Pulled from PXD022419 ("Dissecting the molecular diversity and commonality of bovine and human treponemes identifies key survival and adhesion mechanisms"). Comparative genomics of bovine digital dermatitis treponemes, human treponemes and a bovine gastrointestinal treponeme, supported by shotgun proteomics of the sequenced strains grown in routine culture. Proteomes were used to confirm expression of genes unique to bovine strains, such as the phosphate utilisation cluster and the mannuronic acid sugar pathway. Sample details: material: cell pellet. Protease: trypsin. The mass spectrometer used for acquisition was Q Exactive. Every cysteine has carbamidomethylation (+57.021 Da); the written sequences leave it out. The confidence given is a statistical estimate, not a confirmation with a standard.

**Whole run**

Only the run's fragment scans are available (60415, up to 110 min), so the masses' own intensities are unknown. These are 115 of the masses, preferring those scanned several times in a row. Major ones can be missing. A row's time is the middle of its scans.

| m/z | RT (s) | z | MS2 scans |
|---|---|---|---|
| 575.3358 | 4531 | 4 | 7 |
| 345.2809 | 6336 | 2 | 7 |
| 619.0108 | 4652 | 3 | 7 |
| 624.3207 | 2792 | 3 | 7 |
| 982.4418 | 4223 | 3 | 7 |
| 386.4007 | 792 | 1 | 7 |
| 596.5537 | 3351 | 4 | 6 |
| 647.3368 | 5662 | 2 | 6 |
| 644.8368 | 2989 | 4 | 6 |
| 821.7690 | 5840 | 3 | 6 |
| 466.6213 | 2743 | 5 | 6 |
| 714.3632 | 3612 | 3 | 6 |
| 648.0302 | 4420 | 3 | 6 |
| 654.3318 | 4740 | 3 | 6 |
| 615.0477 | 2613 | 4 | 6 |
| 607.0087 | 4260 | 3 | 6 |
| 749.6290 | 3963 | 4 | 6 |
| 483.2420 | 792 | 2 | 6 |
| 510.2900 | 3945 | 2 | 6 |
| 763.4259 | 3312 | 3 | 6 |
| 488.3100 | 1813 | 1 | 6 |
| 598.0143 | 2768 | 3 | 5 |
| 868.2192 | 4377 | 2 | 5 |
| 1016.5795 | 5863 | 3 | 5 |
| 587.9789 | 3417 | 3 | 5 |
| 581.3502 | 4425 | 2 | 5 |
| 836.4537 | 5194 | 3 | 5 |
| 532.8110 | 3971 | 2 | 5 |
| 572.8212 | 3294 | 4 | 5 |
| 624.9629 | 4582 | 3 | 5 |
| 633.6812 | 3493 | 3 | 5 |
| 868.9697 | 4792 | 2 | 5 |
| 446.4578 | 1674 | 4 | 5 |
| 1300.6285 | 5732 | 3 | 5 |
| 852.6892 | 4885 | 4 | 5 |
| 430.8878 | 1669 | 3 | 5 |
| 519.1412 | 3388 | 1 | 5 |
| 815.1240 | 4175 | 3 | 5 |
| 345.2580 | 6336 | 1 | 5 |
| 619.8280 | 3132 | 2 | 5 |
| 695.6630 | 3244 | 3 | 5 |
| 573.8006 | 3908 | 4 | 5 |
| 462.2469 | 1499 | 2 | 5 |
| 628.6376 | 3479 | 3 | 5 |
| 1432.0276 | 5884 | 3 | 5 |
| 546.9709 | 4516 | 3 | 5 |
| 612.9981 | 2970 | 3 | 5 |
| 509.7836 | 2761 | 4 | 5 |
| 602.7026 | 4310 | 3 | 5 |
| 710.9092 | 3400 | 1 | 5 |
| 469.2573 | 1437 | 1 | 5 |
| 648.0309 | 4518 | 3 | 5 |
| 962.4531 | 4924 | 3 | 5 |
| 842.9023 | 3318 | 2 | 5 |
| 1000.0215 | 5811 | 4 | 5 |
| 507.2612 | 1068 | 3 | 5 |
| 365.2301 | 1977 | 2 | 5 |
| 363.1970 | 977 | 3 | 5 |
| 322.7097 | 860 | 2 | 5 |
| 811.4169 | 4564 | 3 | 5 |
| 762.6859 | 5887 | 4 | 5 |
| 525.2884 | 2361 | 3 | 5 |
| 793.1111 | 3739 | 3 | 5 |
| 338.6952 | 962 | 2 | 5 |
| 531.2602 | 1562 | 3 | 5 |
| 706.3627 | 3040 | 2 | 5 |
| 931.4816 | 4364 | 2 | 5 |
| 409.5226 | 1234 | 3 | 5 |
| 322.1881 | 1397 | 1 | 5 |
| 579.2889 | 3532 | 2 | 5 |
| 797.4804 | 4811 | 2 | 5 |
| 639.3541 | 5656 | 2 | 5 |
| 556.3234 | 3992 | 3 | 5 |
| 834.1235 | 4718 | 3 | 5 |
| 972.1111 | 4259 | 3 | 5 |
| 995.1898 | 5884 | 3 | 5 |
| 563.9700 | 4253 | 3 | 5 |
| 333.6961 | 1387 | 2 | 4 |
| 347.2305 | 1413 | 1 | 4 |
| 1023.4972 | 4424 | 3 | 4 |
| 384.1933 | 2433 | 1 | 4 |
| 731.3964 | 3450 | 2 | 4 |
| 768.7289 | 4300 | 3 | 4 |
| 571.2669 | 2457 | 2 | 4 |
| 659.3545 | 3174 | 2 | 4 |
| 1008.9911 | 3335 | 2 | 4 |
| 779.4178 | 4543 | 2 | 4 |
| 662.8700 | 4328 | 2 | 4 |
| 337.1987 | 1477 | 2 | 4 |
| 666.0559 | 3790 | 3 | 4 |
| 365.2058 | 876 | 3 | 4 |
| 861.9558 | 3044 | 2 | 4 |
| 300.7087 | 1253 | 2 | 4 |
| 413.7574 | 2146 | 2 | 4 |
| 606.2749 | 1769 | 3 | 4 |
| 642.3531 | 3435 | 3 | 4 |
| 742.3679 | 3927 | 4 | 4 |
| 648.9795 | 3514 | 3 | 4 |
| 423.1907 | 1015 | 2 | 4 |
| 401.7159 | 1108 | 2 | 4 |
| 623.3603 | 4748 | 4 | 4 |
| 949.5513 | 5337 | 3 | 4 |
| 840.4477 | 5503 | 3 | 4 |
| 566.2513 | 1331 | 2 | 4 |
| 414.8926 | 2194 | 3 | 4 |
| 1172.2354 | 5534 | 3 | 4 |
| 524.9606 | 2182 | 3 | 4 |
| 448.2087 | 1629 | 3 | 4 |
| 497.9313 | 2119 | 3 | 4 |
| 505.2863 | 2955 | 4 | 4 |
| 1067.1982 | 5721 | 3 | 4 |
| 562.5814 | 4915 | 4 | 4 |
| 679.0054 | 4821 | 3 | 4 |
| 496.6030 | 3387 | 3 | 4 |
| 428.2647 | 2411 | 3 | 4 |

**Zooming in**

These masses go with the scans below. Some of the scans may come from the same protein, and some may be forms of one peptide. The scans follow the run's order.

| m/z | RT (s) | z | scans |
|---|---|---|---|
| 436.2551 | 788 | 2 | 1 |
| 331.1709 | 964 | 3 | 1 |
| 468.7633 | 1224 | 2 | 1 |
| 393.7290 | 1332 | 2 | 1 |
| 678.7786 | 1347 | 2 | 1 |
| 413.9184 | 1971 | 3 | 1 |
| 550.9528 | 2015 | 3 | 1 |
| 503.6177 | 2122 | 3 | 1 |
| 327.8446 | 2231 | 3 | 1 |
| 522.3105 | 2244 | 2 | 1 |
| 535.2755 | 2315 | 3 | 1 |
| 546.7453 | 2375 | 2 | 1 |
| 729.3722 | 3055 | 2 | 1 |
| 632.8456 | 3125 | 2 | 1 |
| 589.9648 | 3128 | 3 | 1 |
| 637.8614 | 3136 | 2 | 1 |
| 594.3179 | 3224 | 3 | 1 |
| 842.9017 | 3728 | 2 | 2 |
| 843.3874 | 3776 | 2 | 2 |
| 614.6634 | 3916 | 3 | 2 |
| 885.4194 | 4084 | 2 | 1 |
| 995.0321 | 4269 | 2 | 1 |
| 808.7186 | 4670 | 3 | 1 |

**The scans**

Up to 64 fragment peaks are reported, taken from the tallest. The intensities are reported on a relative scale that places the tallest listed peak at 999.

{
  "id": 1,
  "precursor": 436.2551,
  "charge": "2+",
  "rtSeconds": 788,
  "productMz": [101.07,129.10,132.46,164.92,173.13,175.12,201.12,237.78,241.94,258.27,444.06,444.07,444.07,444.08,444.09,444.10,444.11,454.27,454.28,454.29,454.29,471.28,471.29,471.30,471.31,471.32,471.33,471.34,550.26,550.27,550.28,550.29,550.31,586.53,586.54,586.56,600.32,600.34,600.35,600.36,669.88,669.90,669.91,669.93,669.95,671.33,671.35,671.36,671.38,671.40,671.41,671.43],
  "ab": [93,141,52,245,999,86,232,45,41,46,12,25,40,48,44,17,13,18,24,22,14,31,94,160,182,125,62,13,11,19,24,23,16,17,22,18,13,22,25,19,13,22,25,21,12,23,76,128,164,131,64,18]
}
Match: TVAEPAKR, probable
From: NYN domain-containing protein (FUT82_03675, A0A0B7GZI4, Treponema phagedenis)
Fragment assignments: 173.13 is a2; 175.12 is y1; 201.12 is b2; 454.28 is y4-NH3; 471.31 is y4; 600.35 is y5; 671.38 is y6

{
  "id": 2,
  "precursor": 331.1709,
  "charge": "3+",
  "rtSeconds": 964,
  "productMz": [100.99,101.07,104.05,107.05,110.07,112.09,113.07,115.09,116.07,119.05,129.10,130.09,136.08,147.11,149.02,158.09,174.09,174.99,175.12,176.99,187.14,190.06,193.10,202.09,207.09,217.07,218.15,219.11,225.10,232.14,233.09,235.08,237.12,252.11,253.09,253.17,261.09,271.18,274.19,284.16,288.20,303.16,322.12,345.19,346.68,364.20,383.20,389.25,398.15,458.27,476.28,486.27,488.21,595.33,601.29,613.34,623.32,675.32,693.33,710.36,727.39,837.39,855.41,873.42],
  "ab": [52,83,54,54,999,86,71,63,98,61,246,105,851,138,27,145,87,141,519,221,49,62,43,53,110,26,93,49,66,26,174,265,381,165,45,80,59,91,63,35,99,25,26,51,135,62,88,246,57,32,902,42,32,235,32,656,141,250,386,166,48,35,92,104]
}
Match: TYNHSTLR, confident
From: NYN domain-containing protein (FUT82_03675, A0A0B7GZI4, Treponema phagedenis)
Fragment assignments: 110.07 is immonium H; 112.09 is immonium R-NH3; 136.08 is immonium Y; 158.09 is y1-NH3; 175.12 is y1; 207.09 is int(HS-H2O); 225.10 is int(HS); 237.12 is a2; 252.11 is int(NH); 271.18 is y2-NH3; 288.20 is y2; 364.20 is y6++; 389.25 is y3; 458.27 is y4-H2O; 476.28 is y4; 595.33 is y5-H2O; 613.34 is y5; 710.36 is y6-NH3; 727.39 is y6; 873.42 is y7-NH3

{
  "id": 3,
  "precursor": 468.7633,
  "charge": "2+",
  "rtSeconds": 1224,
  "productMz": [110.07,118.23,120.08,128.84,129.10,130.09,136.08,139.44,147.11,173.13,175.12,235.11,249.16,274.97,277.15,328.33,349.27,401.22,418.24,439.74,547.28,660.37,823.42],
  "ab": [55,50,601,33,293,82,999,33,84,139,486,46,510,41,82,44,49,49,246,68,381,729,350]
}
Match: IYIEKDR, confident
From: Uncharacterized protein (TPHV1_20008, A0A0B7GXX7, Treponema phagedenis)
Fragment assignments: 136.08 is immonium Y; 175.12 is y1; 249.16 is a2; 277.15 is b2; 401.22 is y3-NH3; 418.24 is y3; 547.28 is y4; 660.37 is y5; 823.42 is y6

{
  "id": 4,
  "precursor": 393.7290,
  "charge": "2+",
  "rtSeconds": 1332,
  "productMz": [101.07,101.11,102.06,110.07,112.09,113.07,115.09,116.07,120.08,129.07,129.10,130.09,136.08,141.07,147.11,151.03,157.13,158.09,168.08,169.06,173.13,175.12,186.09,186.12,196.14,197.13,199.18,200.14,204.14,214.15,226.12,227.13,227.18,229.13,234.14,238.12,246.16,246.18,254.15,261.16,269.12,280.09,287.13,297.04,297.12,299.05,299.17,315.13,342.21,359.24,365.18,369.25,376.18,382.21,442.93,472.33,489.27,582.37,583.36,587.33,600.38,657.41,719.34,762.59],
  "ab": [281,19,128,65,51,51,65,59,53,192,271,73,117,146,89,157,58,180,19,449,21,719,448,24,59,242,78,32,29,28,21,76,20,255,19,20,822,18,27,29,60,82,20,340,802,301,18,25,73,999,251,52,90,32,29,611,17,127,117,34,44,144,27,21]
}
Match: EGQIIAR, confident
From: Nitrogen fixation protein (FUT82_15470, A0A0B7GZ60, Treponema phagedenis)
Fragment assignments: 101.07 is immonium Q; 102.06 is a1; 112.09 is immonium R-NH3; 158.09 is y1-NH3; 169.06 is b2-H2O; 175.12 is y1; 186.09 is int(GQ); 199.18 is int(II-CO); 227.18 is int(II); 229.13 is y2-NH3; 246.16 is y2; 287.13 is a3; 297.12 is b3-H2O; 299.17 is int(GQI); 315.13 is b3; 342.21 is y3-NH3; 359.24 is y3; 472.33 is y4; 583.36 is y5-NH3; 600.38 is y5; 657.41 is y6

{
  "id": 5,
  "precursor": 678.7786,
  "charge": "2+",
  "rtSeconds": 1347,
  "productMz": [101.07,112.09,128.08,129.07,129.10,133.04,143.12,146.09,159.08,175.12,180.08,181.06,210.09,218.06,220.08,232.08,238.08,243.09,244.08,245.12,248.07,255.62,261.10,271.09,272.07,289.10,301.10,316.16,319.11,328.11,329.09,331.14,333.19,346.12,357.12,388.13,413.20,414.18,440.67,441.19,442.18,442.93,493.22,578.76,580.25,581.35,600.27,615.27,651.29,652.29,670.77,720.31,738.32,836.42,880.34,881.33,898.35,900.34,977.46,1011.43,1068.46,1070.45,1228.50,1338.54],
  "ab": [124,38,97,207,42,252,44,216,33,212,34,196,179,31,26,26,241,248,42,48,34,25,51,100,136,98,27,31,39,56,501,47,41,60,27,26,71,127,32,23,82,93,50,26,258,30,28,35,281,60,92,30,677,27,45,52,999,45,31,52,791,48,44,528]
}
Match: QCGLCSASCASR, confident
From: Nitrogen fixation protein (FUT82_15470, A0A0B7GZ60, Treponema phagedenis)
Fragment assignments: 101.07 is a1; 112.09 is immonium R-NH3; 133.04 is immonium C(cam); 159.08 is int(SA); 175.12 is y1; 218.06 is int(CG); 220.08 is int(CS-CO); 232.08 is int(CA); 245.12 is y2-NH3; 248.07 is int(CS); 261.10 is a2; 271.09 is b2-H2O; 272.07 is b2-NH3; 289.10 is b2; 301.10 is int(CSA-H2O); 316.16 is y3-NH3; 319.11 is int(CSA); 328.11 is b3-H2O; 329.09 is b3-NH3; 331.14 is int(CGL); 333.19 is y3; 346.12 is b3; 440.67 is y8-H2O++; 441.19 is b4-H2O; 442.18 is b4-NH3; 493.22 is y4; 580.25 is y5; 651.29 is y6; 720.31 is y7-H2O; 738.32 is y7; 880.34 is y8-H2O; 881.33 is y8-NH3; 898.35 is y8; 1011.43 is y9; 1068.46 is y10; 1228.50 is y11

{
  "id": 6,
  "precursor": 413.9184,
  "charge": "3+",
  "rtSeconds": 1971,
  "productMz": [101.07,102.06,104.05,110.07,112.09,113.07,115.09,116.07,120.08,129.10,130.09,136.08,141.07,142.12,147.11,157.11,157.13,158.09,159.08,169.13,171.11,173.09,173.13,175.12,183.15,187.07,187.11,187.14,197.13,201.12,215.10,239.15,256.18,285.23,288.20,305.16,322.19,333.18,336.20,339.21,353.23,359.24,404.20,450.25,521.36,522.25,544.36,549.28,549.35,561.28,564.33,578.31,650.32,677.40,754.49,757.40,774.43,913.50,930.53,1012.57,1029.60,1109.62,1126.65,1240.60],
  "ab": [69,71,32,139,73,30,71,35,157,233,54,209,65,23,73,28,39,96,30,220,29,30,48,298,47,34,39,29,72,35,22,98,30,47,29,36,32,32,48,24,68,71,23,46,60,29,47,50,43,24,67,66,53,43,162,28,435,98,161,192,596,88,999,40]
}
Match: IPVRPVQQFR, probable
From: NYN domain-containing protein (FUT82_03675, A0A0B7GZI4, Treponema phagedenis)
Fragment assignments: 101.07 is immonium Q; 112.09 is immonium R-NH3; 120.08 is immonium F; 157.11 is y1-H2O; 158.09 is y1-NH3; 169.13 is int(PV-CO); 175.12 is y1; 183.15 is a2; 197.13 is int(PV); 256.18 is int(VR); 305.16 is y2-NH3; 322.19 is y2; 353.23 is int(PVR); 450.25 is y3; 549.35 is int(PVRPV); 561.28 is y4-NH3; 578.31 is y4; 757.40 is y6-NH3; 774.43 is y6; 913.50 is y7-NH3; 930.53 is y7; 1012.57 is y8-NH3; 1029.60 is y8; 1109.62 is y9-NH3; 1126.65 is y9

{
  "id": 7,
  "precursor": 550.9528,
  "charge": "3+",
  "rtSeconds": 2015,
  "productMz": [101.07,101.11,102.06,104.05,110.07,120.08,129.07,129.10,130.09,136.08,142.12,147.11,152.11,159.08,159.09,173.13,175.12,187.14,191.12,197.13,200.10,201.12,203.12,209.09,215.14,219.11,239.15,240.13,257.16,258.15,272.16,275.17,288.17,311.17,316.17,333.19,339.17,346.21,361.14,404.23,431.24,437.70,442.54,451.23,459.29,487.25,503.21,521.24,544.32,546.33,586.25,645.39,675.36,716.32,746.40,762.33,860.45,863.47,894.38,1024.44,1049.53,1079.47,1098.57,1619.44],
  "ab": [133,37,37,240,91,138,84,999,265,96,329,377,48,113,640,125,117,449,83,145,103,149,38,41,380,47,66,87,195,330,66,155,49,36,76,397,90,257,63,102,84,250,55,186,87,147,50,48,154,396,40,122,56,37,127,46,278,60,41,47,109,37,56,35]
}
Match: ITGSDKDASMVSLAQK, confident
From: Uncharacterized protein (TPHV1_20008, A0A0B7GXX7, Treponema phagedenis)
Fragment assignments: 101.07 is immonium Q; 101.11 is immonium K; 104.05 is immonium M; 129.10 is y1-H2O; 130.09 is y1-NH3; 147.11 is y1; 187.14 is a2; 197.13 is b2-H2O; 215.14 is b2; 257.16 is y2-H2O; 258.15 is y2-NH3; 272.16 is b3; 275.17 is y2; 346.21 is y3; 361.14 is int(TGSD); 459.29 is y4; 546.33 is y5; 645.39 is y6; 863.47 is y8; 1049.53 is y10
Probably co-isolated: EINAMIQQR (2+), giving 175.12 is y1; 431.24 is y3; 544.32 is y4; 675.36 is y5; 746.40 is y6; 860.45 is y7

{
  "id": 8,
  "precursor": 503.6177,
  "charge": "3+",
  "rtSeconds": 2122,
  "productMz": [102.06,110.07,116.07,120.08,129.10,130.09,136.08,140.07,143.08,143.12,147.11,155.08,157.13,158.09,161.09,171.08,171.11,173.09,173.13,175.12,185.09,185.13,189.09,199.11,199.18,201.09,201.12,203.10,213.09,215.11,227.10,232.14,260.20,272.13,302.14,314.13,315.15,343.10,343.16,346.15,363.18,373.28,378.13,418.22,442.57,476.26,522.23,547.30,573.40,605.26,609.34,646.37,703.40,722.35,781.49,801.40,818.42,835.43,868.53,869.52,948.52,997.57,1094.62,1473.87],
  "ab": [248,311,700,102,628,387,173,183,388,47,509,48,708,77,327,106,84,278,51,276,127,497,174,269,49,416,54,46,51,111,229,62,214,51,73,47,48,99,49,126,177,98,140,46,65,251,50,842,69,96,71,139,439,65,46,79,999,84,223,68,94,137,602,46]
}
Match: IAETPESAHTVLLK, confident
From: RNB-like protein (TPHV1_60007, A0A0B7GWI9, Treponema phagedenis)
Fragment assignments: 102.06 is immonium E; 110.07 is immonium H; 129.10 is y1-H2O; 130.09 is y1-NH3; 147.11 is y1; 157.13 is a2; 185.13 is b2; 260.20 is y2; 302.14 is int(AET); 314.13 is int(PES); 373.28 is y3; 522.23 is int(PESAH); 573.40 is y5; 868.53 is y8; 997.57 is y9; 1094.62 is y10

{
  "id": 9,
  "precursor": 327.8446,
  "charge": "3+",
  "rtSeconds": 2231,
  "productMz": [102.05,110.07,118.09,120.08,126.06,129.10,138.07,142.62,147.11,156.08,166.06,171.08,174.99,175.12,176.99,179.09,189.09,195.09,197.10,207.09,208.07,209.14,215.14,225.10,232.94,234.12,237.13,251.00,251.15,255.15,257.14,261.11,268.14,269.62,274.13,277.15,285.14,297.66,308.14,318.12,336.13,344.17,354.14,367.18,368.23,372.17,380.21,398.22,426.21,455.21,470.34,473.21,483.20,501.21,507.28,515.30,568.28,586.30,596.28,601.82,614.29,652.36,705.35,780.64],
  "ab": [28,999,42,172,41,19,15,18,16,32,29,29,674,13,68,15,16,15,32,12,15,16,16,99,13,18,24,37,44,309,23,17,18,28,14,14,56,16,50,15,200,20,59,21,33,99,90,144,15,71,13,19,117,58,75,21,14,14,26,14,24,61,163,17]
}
Match: LESHFIHV, confident
From: RNB-like protein (TPHV1_60007, A0A0B7GWI9, Treponema phagedenis)
Fragment assignments: 102.05 is immonium E; 110.07 is immonium H; 118.09 is y1; 120.08 is immonium F; 215.14 is a2; 237.13 is y2-H2O; 255.15 is y2; 336.13 is int(ESH-H2O); 354.14 is int(ESH); 368.23 is y3; 372.17 is int(SHF); 398.22 is int(HFI); 501.21 is int(ESHF); 515.30 is y4; 586.30 is a5; 596.28 is b5-H2O; 614.29 is b5; 652.36 is y5

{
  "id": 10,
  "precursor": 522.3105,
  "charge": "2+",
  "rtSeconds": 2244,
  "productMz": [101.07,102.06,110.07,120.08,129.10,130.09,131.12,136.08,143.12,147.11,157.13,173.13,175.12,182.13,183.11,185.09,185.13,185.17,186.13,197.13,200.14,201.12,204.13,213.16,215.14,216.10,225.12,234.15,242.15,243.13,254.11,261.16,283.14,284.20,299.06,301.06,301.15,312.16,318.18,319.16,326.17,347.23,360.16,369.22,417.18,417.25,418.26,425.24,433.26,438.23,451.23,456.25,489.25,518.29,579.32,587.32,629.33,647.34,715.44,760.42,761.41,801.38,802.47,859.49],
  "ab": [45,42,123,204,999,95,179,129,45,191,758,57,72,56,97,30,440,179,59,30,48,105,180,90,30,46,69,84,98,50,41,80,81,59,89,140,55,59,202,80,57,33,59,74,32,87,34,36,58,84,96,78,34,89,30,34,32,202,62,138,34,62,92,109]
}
Match: AIVLETVGNK, confident
From: RNB-like protein (TPHV1_60007, A0A0B7GWI9, Treponema phagedenis)
Fragment assignments: 102.06 is immonium E; 129.10 is y1-H2O; 130.09 is y1-NH3; 147.11 is y1; 157.13 is a2; 185.13 is b2; 261.16 is y2; 284.20 is b3; 301.15 is y3-NH3; 318.18 is y3; 417.25 is y4; 518.29 is y5; 629.33 is y6-H2O; 647.34 is y6; 760.42 is y7; 859.49 is y8

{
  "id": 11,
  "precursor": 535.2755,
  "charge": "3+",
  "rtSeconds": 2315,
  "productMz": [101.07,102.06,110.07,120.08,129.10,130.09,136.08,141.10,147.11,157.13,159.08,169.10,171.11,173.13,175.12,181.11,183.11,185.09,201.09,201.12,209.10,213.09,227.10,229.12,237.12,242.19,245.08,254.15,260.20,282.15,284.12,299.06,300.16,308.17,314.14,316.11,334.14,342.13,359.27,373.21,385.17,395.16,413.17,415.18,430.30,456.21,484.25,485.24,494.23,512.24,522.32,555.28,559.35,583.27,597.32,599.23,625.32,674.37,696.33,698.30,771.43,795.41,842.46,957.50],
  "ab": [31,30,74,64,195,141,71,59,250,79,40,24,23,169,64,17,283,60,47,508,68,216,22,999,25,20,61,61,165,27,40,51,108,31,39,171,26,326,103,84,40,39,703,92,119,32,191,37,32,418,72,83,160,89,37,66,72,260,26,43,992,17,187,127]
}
Match: AHVCLDLSGEPLHR, possible or QATEHMEGFITVIK, unlikely
More than one sequence is compatible with the scan.
From: Uncharacterized protein (TPHV1_20008, A0A0B7GXX7, Treponema phagedenis), if the peptide is right
Fragment assignments under the best match: 102.06 is immonium E; 110.07 is immonium H; 175.12 is y1; 181.11 is a2; 209.10 is b2; 282.15 is b5-H2O++; 308.17 is b3; 522.32 is y4; 795.41 is y7
Probably co-isolated: LDAPDEAVIK (2+), giving 147.11 is y1; 229.12 is b2; 260.20 is y2; 300.16 is b3; 359.27 is y3; 430.30 is y4; 512.24 is b5; 559.35 is y5; 674.37 is y6; 771.43 is y7; 842.46 is y8; 957.50 is y9

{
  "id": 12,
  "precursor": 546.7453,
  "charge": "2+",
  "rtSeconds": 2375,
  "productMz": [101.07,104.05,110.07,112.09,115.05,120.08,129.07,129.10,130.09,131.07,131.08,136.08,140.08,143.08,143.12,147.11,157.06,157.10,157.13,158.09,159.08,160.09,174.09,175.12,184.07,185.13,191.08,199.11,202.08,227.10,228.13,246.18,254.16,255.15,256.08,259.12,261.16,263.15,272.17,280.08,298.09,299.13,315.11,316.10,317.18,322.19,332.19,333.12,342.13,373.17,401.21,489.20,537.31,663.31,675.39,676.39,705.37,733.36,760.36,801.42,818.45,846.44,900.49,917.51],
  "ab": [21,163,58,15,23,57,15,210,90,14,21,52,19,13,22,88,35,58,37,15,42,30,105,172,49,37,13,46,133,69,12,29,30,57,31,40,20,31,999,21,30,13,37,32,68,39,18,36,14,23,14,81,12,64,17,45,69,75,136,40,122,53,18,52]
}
Match: NSMPEFDPR, confident
From: NYN domain-containing protein (FUT82_03675, A0A0B7GZI4, Treponema phagedenis)
Fragment assignments: 104.05 is immonium M; 112.09 is immonium R-NH3; 120.08 is immonium F; 158.09 is y1-NH3; 174.09 is a2; 175.12 is y1; 184.07 is b2-H2O; 199.11 is int(PE-CO); 202.08 is b2; 227.10 is int(PE); 254.16 is y2-H2O; 255.15 is y2-NH3; 259.12 is y4-NH3++; 272.17 is y2; 315.11 is b3-H2O; 316.10 is b3-NH3; 333.12 is b3; 489.20 is int(PEFD); 663.31 is y5; 760.36 is y6

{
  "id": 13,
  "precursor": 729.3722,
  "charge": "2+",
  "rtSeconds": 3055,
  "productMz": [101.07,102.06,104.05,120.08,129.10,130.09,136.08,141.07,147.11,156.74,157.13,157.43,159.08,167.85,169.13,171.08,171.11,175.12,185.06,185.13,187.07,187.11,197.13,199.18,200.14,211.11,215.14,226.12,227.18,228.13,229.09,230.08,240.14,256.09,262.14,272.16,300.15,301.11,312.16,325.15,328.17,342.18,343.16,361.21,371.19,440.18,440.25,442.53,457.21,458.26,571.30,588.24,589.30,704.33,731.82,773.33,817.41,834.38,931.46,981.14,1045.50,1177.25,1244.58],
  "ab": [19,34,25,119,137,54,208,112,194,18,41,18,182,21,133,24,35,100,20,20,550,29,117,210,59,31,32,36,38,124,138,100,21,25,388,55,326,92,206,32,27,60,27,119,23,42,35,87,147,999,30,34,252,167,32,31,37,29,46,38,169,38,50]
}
Match: GEIINNLDMPVDK, confident
From: Nitrogen fixation protein (FUT82_15470, A0A0B7GZ60, Treponema phagedenis)
Fragment assignments: 102.06 is immonium E; 104.05 is immonium M; 129.10 is y1-H2O; 130.09 is y1-NH3; 147.11 is y1; 159.08 is a2; 169.13 is int(PV-CO); 187.07 is b2; 197.13 is int(PV); 199.18 is int(II-CO); 200.14 is int(IN-CO); 227.18 is int(II); 228.13 is int(IN); 229.09 is int(NN); 262.14 is y2; 272.16 is a3; 300.15 is b3; 312.16 is int(PVD); 328.17 is int(MPV); 342.18 is int(INN); 343.16 is int(NLD); 361.21 is y3; 440.25 is y4-H2O; 457.21 is int(NNLD); 458.26 is y4; 571.30 is y5-H2O; 589.30 is y5; 704.33 is y6; 817.41 is y7; 931.46 is y8; 1045.50 is y9

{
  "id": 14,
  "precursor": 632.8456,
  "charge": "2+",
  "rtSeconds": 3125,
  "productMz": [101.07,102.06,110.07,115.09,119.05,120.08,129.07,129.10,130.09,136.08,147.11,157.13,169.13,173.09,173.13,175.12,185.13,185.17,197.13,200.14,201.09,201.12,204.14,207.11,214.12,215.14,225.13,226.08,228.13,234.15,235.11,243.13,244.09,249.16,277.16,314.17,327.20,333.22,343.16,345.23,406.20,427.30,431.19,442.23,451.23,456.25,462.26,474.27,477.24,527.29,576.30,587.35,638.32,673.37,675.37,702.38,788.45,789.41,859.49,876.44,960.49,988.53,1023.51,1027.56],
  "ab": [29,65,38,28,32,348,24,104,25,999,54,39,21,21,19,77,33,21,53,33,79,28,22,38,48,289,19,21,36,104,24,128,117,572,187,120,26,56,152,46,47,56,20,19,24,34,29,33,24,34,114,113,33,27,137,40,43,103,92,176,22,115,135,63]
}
Match: YLEAIVNEVSK, confident
From: NYN domain-containing protein (FUT82_03675, A0A0B7GZI4, Treponema phagedenis)
Fragment assignments: 102.06 is immonium E; 129.10 is y1-H2O; 130.09 is y1-NH3; 136.08 is immonium Y; 147.11 is y1; 157.13 is int(AI-CO); 173.09 is int(EA-CO); 185.13 is int(AI); 201.09 is int(EA); 214.12 is int(VN); 226.08 is int(NE-H2O); 234.15 is y2; 244.09 is int(NE); 249.16 is a2; 277.16 is b2; 314.17 is int(LEA); 327.20 is int(IVN); 333.22 is y3; 343.16 is int(VNE); 406.20 is b3; 442.23 is int(VNEV); 456.25 is int(IVNE); 462.26 is y4; 477.24 is b4; 576.30 is y5; 675.37 is y6; 788.45 is y7; 859.49 is y8; 988.53 is y9
Probably co-isolated: ELFSSDIEAVR (2+), giving 175.12 is y1; 243.13 is b2; 345.23 is y3; 474.27 is y4; 587.35 is y5; 702.38 is y6; 789.41 is y7; 876.44 is y8; 1023.51 is y9

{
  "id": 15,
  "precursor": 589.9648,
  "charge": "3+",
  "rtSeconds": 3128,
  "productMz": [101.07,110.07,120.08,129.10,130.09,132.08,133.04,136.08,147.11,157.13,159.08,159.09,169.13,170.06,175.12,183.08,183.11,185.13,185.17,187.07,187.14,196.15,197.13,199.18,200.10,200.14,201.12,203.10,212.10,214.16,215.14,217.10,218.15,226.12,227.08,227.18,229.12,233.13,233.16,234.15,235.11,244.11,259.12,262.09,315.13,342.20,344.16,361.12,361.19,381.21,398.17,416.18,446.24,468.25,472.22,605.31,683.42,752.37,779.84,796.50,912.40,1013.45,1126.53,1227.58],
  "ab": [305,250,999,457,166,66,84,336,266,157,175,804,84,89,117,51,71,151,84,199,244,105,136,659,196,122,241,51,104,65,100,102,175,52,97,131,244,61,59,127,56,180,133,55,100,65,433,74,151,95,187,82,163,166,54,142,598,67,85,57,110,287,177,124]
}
Match: ILDAQTITCFHSFSK, confident
From: Nitrogen fixation protein (FUT82_15470, A0A0B7GZ60, Treponema phagedenis)
Fragment assignments: 101.07 is immonium Q; 110.07 is immonium H; 120.08 is immonium F; 129.10 is y1-H2O; 130.09 is y1-NH3; 133.04 is immonium C(cam); 147.11 is y1; 199.18 is a2; 227.18 is b2; 234.15 is y2; 315.13 is int(DAQ); 342.20 is b3; 381.21 is y3; 416.18 is int(DAQT); 468.25 is y4; 605.31 is y5; 752.37 is y6; 912.40 is y7; 1013.45 is y8; 1126.53 is y9; 1227.58 is y10

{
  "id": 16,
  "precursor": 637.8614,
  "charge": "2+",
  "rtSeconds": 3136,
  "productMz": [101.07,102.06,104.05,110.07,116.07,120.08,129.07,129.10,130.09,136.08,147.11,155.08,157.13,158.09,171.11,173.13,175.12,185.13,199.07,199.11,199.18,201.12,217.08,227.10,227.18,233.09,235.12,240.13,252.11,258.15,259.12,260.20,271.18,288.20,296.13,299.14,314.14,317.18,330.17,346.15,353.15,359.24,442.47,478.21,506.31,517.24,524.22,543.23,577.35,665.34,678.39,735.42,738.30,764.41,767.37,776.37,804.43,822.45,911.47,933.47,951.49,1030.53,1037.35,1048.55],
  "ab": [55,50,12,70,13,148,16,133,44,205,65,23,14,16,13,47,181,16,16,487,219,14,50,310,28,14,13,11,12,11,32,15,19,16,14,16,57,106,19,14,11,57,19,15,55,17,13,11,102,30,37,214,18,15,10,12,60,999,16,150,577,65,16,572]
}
Match: LLPESGTAFALR, confident
From: Uncharacterized protein (TPHV1_20008, A0A0B7GXX7, Treponema phagedenis)
Fragment assignments: 102.06 is immonium E; 120.08 is immonium F; 157.13 is int(AL-CO); 158.09 is y1-NH3; 175.12 is y1; 185.13 is int(AL); 199.07 is int(ES-H2O); 199.11 is int(PE-CO); 199.18 is a2; 217.08 is int(ES); 227.10 is int(PE); 227.18 is b2; 271.18 is y2-NH3; 288.20 is y2; 296.13 is int(PES-H2O); 314.14 is int(PES); 359.24 is y3; 506.31 is y4; 577.35 is y5; 678.39 is y6; 735.42 is y7; 804.43 is y8-H2O; 822.45 is y8; 951.49 is y9; 1030.53 is y10-H2O; 1048.55 is y10
Probably co-isolated: HNQSGMTEIFVFNQTR (3+), giving 524.22 is b5; 665.34 is y5; 764.41 is y6; 911.47 is y7

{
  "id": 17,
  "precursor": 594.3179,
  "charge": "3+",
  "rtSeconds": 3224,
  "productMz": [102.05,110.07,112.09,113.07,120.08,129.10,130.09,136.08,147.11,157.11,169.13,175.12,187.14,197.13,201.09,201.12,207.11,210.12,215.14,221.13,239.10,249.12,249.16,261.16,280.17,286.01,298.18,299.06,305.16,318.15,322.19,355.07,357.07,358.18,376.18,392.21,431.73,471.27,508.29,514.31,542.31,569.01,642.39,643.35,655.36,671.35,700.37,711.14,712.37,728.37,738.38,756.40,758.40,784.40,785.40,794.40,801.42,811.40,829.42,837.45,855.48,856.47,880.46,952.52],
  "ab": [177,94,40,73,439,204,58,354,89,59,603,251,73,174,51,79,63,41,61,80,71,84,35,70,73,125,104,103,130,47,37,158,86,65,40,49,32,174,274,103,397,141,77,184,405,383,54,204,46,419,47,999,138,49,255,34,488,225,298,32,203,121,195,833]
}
Match: RNSLAEGTPVTFSVFR, confident
From: NYN domain-containing protein (FUT82_03675, A0A0B7GZI4, Treponema phagedenis)
Fragment assignments: 102.05 is immonium E; 112.09 is immonium R-NH3; 120.08 is immonium F; 157.11 is y1-H2O; 169.13 is int(PV-CO); 175.12 is y1; 197.13 is int(PV); 201.09 is int(AE); 201.12 is int(SL); 221.13 is int(TF-CO); 249.12 is int(TF); 280.17 is int(TPV-H2O); 298.18 is int(TPV); 305.16 is y2-NH3; 322.19 is y2; 358.18 is b3; 471.27 is b4; 508.29 is y4; 514.31 is a5; 542.31 is b5; 643.35 is a6; 655.36 is y5; 671.35 is b6; 700.37 is a7; 728.37 is b7; 756.40 is y6; 801.42 is a8; 811.40 is b8-H2O; 829.42 is b8; 837.45 is y7-H2O; 855.48 is y7; 952.52 is y8

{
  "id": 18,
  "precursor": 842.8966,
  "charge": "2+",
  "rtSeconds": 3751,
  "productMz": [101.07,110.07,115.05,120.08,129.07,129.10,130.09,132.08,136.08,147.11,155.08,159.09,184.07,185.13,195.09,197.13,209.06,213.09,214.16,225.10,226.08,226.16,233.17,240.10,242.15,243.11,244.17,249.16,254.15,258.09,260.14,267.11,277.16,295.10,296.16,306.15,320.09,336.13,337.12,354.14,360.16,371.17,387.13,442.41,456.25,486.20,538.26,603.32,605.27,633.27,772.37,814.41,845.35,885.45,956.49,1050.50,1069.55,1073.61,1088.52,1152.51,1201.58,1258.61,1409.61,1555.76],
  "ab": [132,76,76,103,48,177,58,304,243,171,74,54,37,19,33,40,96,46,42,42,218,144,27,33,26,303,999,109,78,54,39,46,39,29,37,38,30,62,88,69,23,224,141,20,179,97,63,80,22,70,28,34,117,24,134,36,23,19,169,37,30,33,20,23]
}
Match: IYGDWTTVNMNGWK, possible
From: NYN domain-containing protein (FUT82_03675, A0A0B7GZI4, Treponema phagedenis), if the peptide is right
Fragment assignments: 129.10 is y1-H2O; 130.09 is y1-NH3; 136.08 is immonium Y; 147.11 is y1; 159.09 is immonium W; 249.16 is a2; 277.16 is b2; 1050.50 is b9
Probably co-isolated: NQQIAAYLTEHGIPCEVFPDPK (3+), giving 243.11 is b2; 244.17 is y2; 371.17 is b3; 456.25 is y4; 603.32 is y5; 1258.61 is y11

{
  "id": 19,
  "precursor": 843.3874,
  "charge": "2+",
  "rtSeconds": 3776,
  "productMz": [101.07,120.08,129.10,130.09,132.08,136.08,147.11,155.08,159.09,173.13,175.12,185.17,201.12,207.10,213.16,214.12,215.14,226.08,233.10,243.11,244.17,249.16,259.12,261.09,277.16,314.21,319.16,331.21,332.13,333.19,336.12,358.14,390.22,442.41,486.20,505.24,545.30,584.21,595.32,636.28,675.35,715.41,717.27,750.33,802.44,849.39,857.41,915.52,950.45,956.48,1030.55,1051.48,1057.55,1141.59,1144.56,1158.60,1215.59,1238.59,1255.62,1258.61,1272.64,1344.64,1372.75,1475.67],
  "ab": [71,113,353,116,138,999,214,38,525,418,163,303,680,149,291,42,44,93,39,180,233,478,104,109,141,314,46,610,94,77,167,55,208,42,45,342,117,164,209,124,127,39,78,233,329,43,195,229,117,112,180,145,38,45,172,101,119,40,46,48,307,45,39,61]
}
Match: IYGDWTTVNMN[+0.9840]GWK, confident
From: NYN domain-containing protein (FUT82_03675, A0A0B7GZI4, Treponema phagedenis)
Fragment assignments: 129.10 is y1-H2O; 130.09 is y1-NH3; 136.08 is immonium Y; 147.11 is y1; 159.09 is immonium W; 249.16 is a2; 277.16 is b2; 333.19 is y2; 336.12 is int(YGD); 390.22 is y3; 505.24 is y4; 636.28 is y5; 750.33 is y6; 849.39 is y7; 950.45 is y8; 1051.48 is y9

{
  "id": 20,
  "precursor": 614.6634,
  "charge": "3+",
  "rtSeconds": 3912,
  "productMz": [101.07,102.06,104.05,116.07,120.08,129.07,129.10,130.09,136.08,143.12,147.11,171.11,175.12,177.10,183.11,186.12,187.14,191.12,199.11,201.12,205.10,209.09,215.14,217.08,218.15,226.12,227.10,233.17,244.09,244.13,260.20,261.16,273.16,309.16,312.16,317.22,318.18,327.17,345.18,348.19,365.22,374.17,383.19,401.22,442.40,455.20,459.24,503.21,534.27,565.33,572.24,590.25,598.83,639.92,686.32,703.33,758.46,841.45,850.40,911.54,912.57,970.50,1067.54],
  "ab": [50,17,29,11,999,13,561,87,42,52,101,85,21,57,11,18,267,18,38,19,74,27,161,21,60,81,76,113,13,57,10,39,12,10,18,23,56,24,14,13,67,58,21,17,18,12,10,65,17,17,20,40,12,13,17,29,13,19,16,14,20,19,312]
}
Match: LGFITDKPEFESIFAK, confident
From: Uncharacterized protein (TPHV1_20008, A0A0B7GXX7, Treponema phagedenis)
Fragment assignments: 102.06 is immonium E; 120.08 is immonium F; 129.10 is y1-H2O; 130.09 is y1-NH3; 143.12 is a2; 147.11 is y1; 171.11 is b2; 177.10 is int(GF-CO); 183.11 is y3++; 187.14 is int(IT-CO); 199.11 is int(PE-CO); 201.12 is y2-NH3; 205.10 is int(GF); 209.09 is int(PE-H2O); 215.14 is int(IT); 217.08 is int(TD); 218.15 is y2; 227.10 is int(PE); 233.17 is int(FI-CO); 244.13 is int(DK); 261.16 is int(FI); 318.18 is b3; 327.17 is int(TDK-H2O); 345.18 is int(TDK); 348.19 is y3-NH3; 365.22 is y3; 374.17 is int(PEF); 503.21 is int(PEFE); 534.27 is y9++; 565.33 is y5; 590.25 is int(PEFES); 703.33 is int(PEFESI); 841.45 is y7; 970.50 is y8; 1067.54 is y9

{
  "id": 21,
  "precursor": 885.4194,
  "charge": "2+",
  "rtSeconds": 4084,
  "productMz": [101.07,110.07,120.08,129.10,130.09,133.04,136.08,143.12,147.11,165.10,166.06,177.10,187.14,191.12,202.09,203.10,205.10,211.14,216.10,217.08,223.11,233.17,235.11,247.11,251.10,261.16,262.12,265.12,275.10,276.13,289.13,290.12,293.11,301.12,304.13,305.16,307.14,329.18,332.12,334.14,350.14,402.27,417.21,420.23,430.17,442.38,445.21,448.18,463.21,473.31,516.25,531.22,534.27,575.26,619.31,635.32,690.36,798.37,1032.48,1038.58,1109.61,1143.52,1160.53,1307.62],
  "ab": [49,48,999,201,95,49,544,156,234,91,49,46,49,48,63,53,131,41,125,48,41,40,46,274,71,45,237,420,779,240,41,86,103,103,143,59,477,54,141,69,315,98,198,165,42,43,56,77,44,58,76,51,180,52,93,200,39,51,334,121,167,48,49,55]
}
Match: EYGLFQFSYTNLCK, confident
From: NYN domain-containing protein (FUT82_03675, A0A0B7GZI4, Treponema phagedenis)
Fragment assignments: 101.07 is immonium Q; 120.08 is immonium F; 129.10 is y1-H2O; 130.09 is y1-NH3; 133.04 is immonium C(cam); 136.08 is immonium Y; 147.11 is y1; 216.10 is int(TN); 223.11 is int(SY-CO); 233.17 is int(LF-CO); 235.11 is int(FS); 251.10 is int(SY); 261.16 is int(LF); 265.12 is a2; 275.10 is b2-H2O; 276.13 is int(FQ); 289.13 is y2-H2O; 290.12 is y2-NH3; 293.11 is b2; 307.14 is y2; 329.18 is int(TNL); 332.12 is b3-H2O; 350.14 is b3; 420.23 is y3; 445.21 is b4-H2O; 463.21 is b4; 534.27 is y4; 635.32 is y5; 798.37 is y6; 1032.48 is y8; 1143.52 is y9-NH3; 1160.53 is y9; 1307.62 is y10

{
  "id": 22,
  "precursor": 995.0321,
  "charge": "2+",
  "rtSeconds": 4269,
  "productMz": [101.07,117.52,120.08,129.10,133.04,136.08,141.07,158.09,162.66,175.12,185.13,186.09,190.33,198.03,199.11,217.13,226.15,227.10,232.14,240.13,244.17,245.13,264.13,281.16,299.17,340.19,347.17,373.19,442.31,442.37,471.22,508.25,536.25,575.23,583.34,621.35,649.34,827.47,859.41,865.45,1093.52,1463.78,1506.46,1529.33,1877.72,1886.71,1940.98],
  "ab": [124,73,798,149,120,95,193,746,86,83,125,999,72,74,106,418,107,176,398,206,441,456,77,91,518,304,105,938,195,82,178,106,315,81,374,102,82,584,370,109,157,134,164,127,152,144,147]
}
Match: NAIPFQYISQPFPELPK, probable
From: RNB-like protein (TPHV1_60007, A0A0B7GWI9, Treponema phagedenis)
Fragment assignments: 101.07 is immonium Q; 120.08 is immonium F; 129.10 is y1-H2O; 136.08 is immonium Y; 158.09 is a2; 186.09 is b2; 226.15 is y2-H2O; 244.17 is y2; 281.16 is b3-H2O; 299.17 is b3; 340.19 is int(PEL); 373.19 is int(PFQ); 471.22 is int(PFPE); 536.25 is int(PFQY); 583.34 is y5; 649.34 is int(PFQYI); 827.47 is y7

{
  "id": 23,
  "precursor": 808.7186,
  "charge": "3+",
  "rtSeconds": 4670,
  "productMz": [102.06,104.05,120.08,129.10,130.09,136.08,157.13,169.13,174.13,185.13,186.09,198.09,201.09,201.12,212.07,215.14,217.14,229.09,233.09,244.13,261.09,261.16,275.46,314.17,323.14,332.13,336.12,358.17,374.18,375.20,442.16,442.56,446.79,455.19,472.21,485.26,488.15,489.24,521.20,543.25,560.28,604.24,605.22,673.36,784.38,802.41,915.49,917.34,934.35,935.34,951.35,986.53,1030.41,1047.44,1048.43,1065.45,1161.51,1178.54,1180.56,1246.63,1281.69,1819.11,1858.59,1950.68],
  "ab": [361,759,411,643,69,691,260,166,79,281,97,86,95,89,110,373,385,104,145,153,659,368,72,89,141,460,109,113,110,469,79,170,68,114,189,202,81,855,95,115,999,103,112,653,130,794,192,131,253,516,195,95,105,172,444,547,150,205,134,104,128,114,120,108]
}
Match: YGDNATDNTIIMEAIELANNNK, confident
From: NYN domain-containing protein (FUT82_03675, A0A0B7GZI4, Treponema phagedenis)
Fragment assignments: 102.06 is immonium E; 104.05 is immonium M; 129.10 is y1-H2O; 130.09 is y1-NH3; 136.08 is immonium Y; 157.13 is int(AI-CO); 185.13 is int(AI); 186.09 is int(NA); 201.09 is int(EA); 215.14 is int(TI); 229.09 is int(NN); 233.09 is int(ME-CO); 244.13 is y2-NH3; 261.09 is int(ME); 261.16 is y2; 314.17 is int(EAI); 332.13 is int(MEA); 336.12 is b3; 358.17 is y3-NH3; 374.18 is int(IME); 375.20 is y3; 472.21 is y4-NH3; 489.24 is y4; 521.20 is b5; 543.25 is y5-NH3; 560.28 is y5; 604.24 is b6-H2O; 605.22 is b6-NH3; 673.36 is y6; 802.41 is y7; 915.49 is y8; 934.35 is b9-H2O; 935.34 is b9-NH3; 986.53 is y9; 1047.44 is b10-H2O; 1048.43 is b10-NH3; 1065.45 is b10; 1161.51 is b11-NH3; 1178.54 is b11

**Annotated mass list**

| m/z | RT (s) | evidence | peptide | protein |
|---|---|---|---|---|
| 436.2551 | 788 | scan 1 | TVAEPAKR | NYN domain-containing protein (A0A0B7GZI4) |
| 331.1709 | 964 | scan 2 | TYNHSTLR | NYN domain-containing protein (A0A0B7GZI4) |
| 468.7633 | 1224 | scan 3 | IYIEKDR | Uncharacterized protein (A0A0B7GXX7) |
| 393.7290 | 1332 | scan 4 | EGQIIAR | Nitrogen fixation protein (A0A0B7GZ60) |
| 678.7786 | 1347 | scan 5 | QCGLCSASCASR | Nitrogen fixation protein (A0A0B7GZ60) |
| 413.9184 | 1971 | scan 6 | IPVRPVQQFR | NYN domain-containing protein (A0A0B7GZI4) |
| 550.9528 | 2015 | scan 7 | ITGSDKDASMVSLAQK | Uncharacterized protein (A0A0B7GXX7) |
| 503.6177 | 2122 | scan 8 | IAETPESAHTVLLK | RNB-like protein (A0A0B7GWI9) |
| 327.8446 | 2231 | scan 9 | LESHFIHV | RNB-like protein (A0A0B7GWI9) |
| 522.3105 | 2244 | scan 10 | AIVLETVGNK | RNB-like protein (A0A0B7GWI9) |
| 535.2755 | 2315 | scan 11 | AHVCLDLSGEPLHR (only a guess) | Uncharacterized protein (A0A0B7GXX7), if the peptide is right |
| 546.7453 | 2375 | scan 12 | NSMPEFDPR | NYN domain-containing protein (A0A0B7GZI4) |
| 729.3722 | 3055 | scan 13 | GEIINNLDMPVDK | Nitrogen fixation protein (A0A0B7GZ60) |
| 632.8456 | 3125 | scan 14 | YLEAIVNEVSK | NYN domain-containing protein (A0A0B7GZI4) |
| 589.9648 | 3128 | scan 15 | ILDAQTITCFHSFSK | Nitrogen fixation protein (A0A0B7GZ60) |
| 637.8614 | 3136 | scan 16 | LLPESGTAFALR | Uncharacterized protein (A0A0B7GXX7) |
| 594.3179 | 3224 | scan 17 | RNSLAEGTPVTFSVFR | NYN domain-containing protein (A0A0B7GZI4) |
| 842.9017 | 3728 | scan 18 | IYGDWTTVNMNGWK (uncertain) | NYN domain-containing protein (A0A0B7GZI4), if the peptide is right |
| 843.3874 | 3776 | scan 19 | IYGDWTTVNMN[+0.9840]GWK | NYN domain-containing protein (A0A0B7GZI4) |
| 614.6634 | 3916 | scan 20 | LGFITDKPEFESIFAK | Uncharacterized protein (A0A0B7GXX7) |
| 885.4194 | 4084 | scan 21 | EYGLFQFSYTNLCK | NYN domain-containing protein (A0A0B7GZI4) |
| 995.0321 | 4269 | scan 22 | NAIPFQYISQPFPELPK | RNB-like protein (A0A0B7GWI9) |
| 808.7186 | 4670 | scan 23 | YGDNATDNTIIMEAIELANNNK | NYN domain-containing protein (A0A0B7GZI4) |

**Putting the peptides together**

- Scans 1, 2, 6, 12, 14, 17, 19, 21 and 23: 9 peptides of NYN domain-containing protein (FUT82_03675, A0A0B7GZI4, Treponema phagedenis). These scans cover residues 18-28, 37-50, 56-87, 188-204, 232-239, 260-273 and 277-292 of its 323 residues. Scan 18 may belong here too.
- Scans 3, 7, 16 and 20: 4 peptides of Uncharacterized protein (TPHV1_20008, A0A0B7GXX7, Treponema phagedenis). These scans cover residues 149-167, 278-293 and 372-387 of its 410 residues. Scan 11 may belong here too.
- Scans 4, 5, 13 and 15: 4 peptides of Nitrogen fixation protein (FUT82_15470, A0A0B7GZ60, Treponema phagedenis). These scans cover residues 59-65, 196-210, 321-333 and 395-406 of its 427 residues.
- Scans 8, 9, 10 and 22: 4 peptides of RNB-like protein (TPHV1_60007, A0A0B7GWI9, Treponema phagedenis). These scans cover residues 191-204, 436-452, 562-571 and 609-616 of its 616 residues.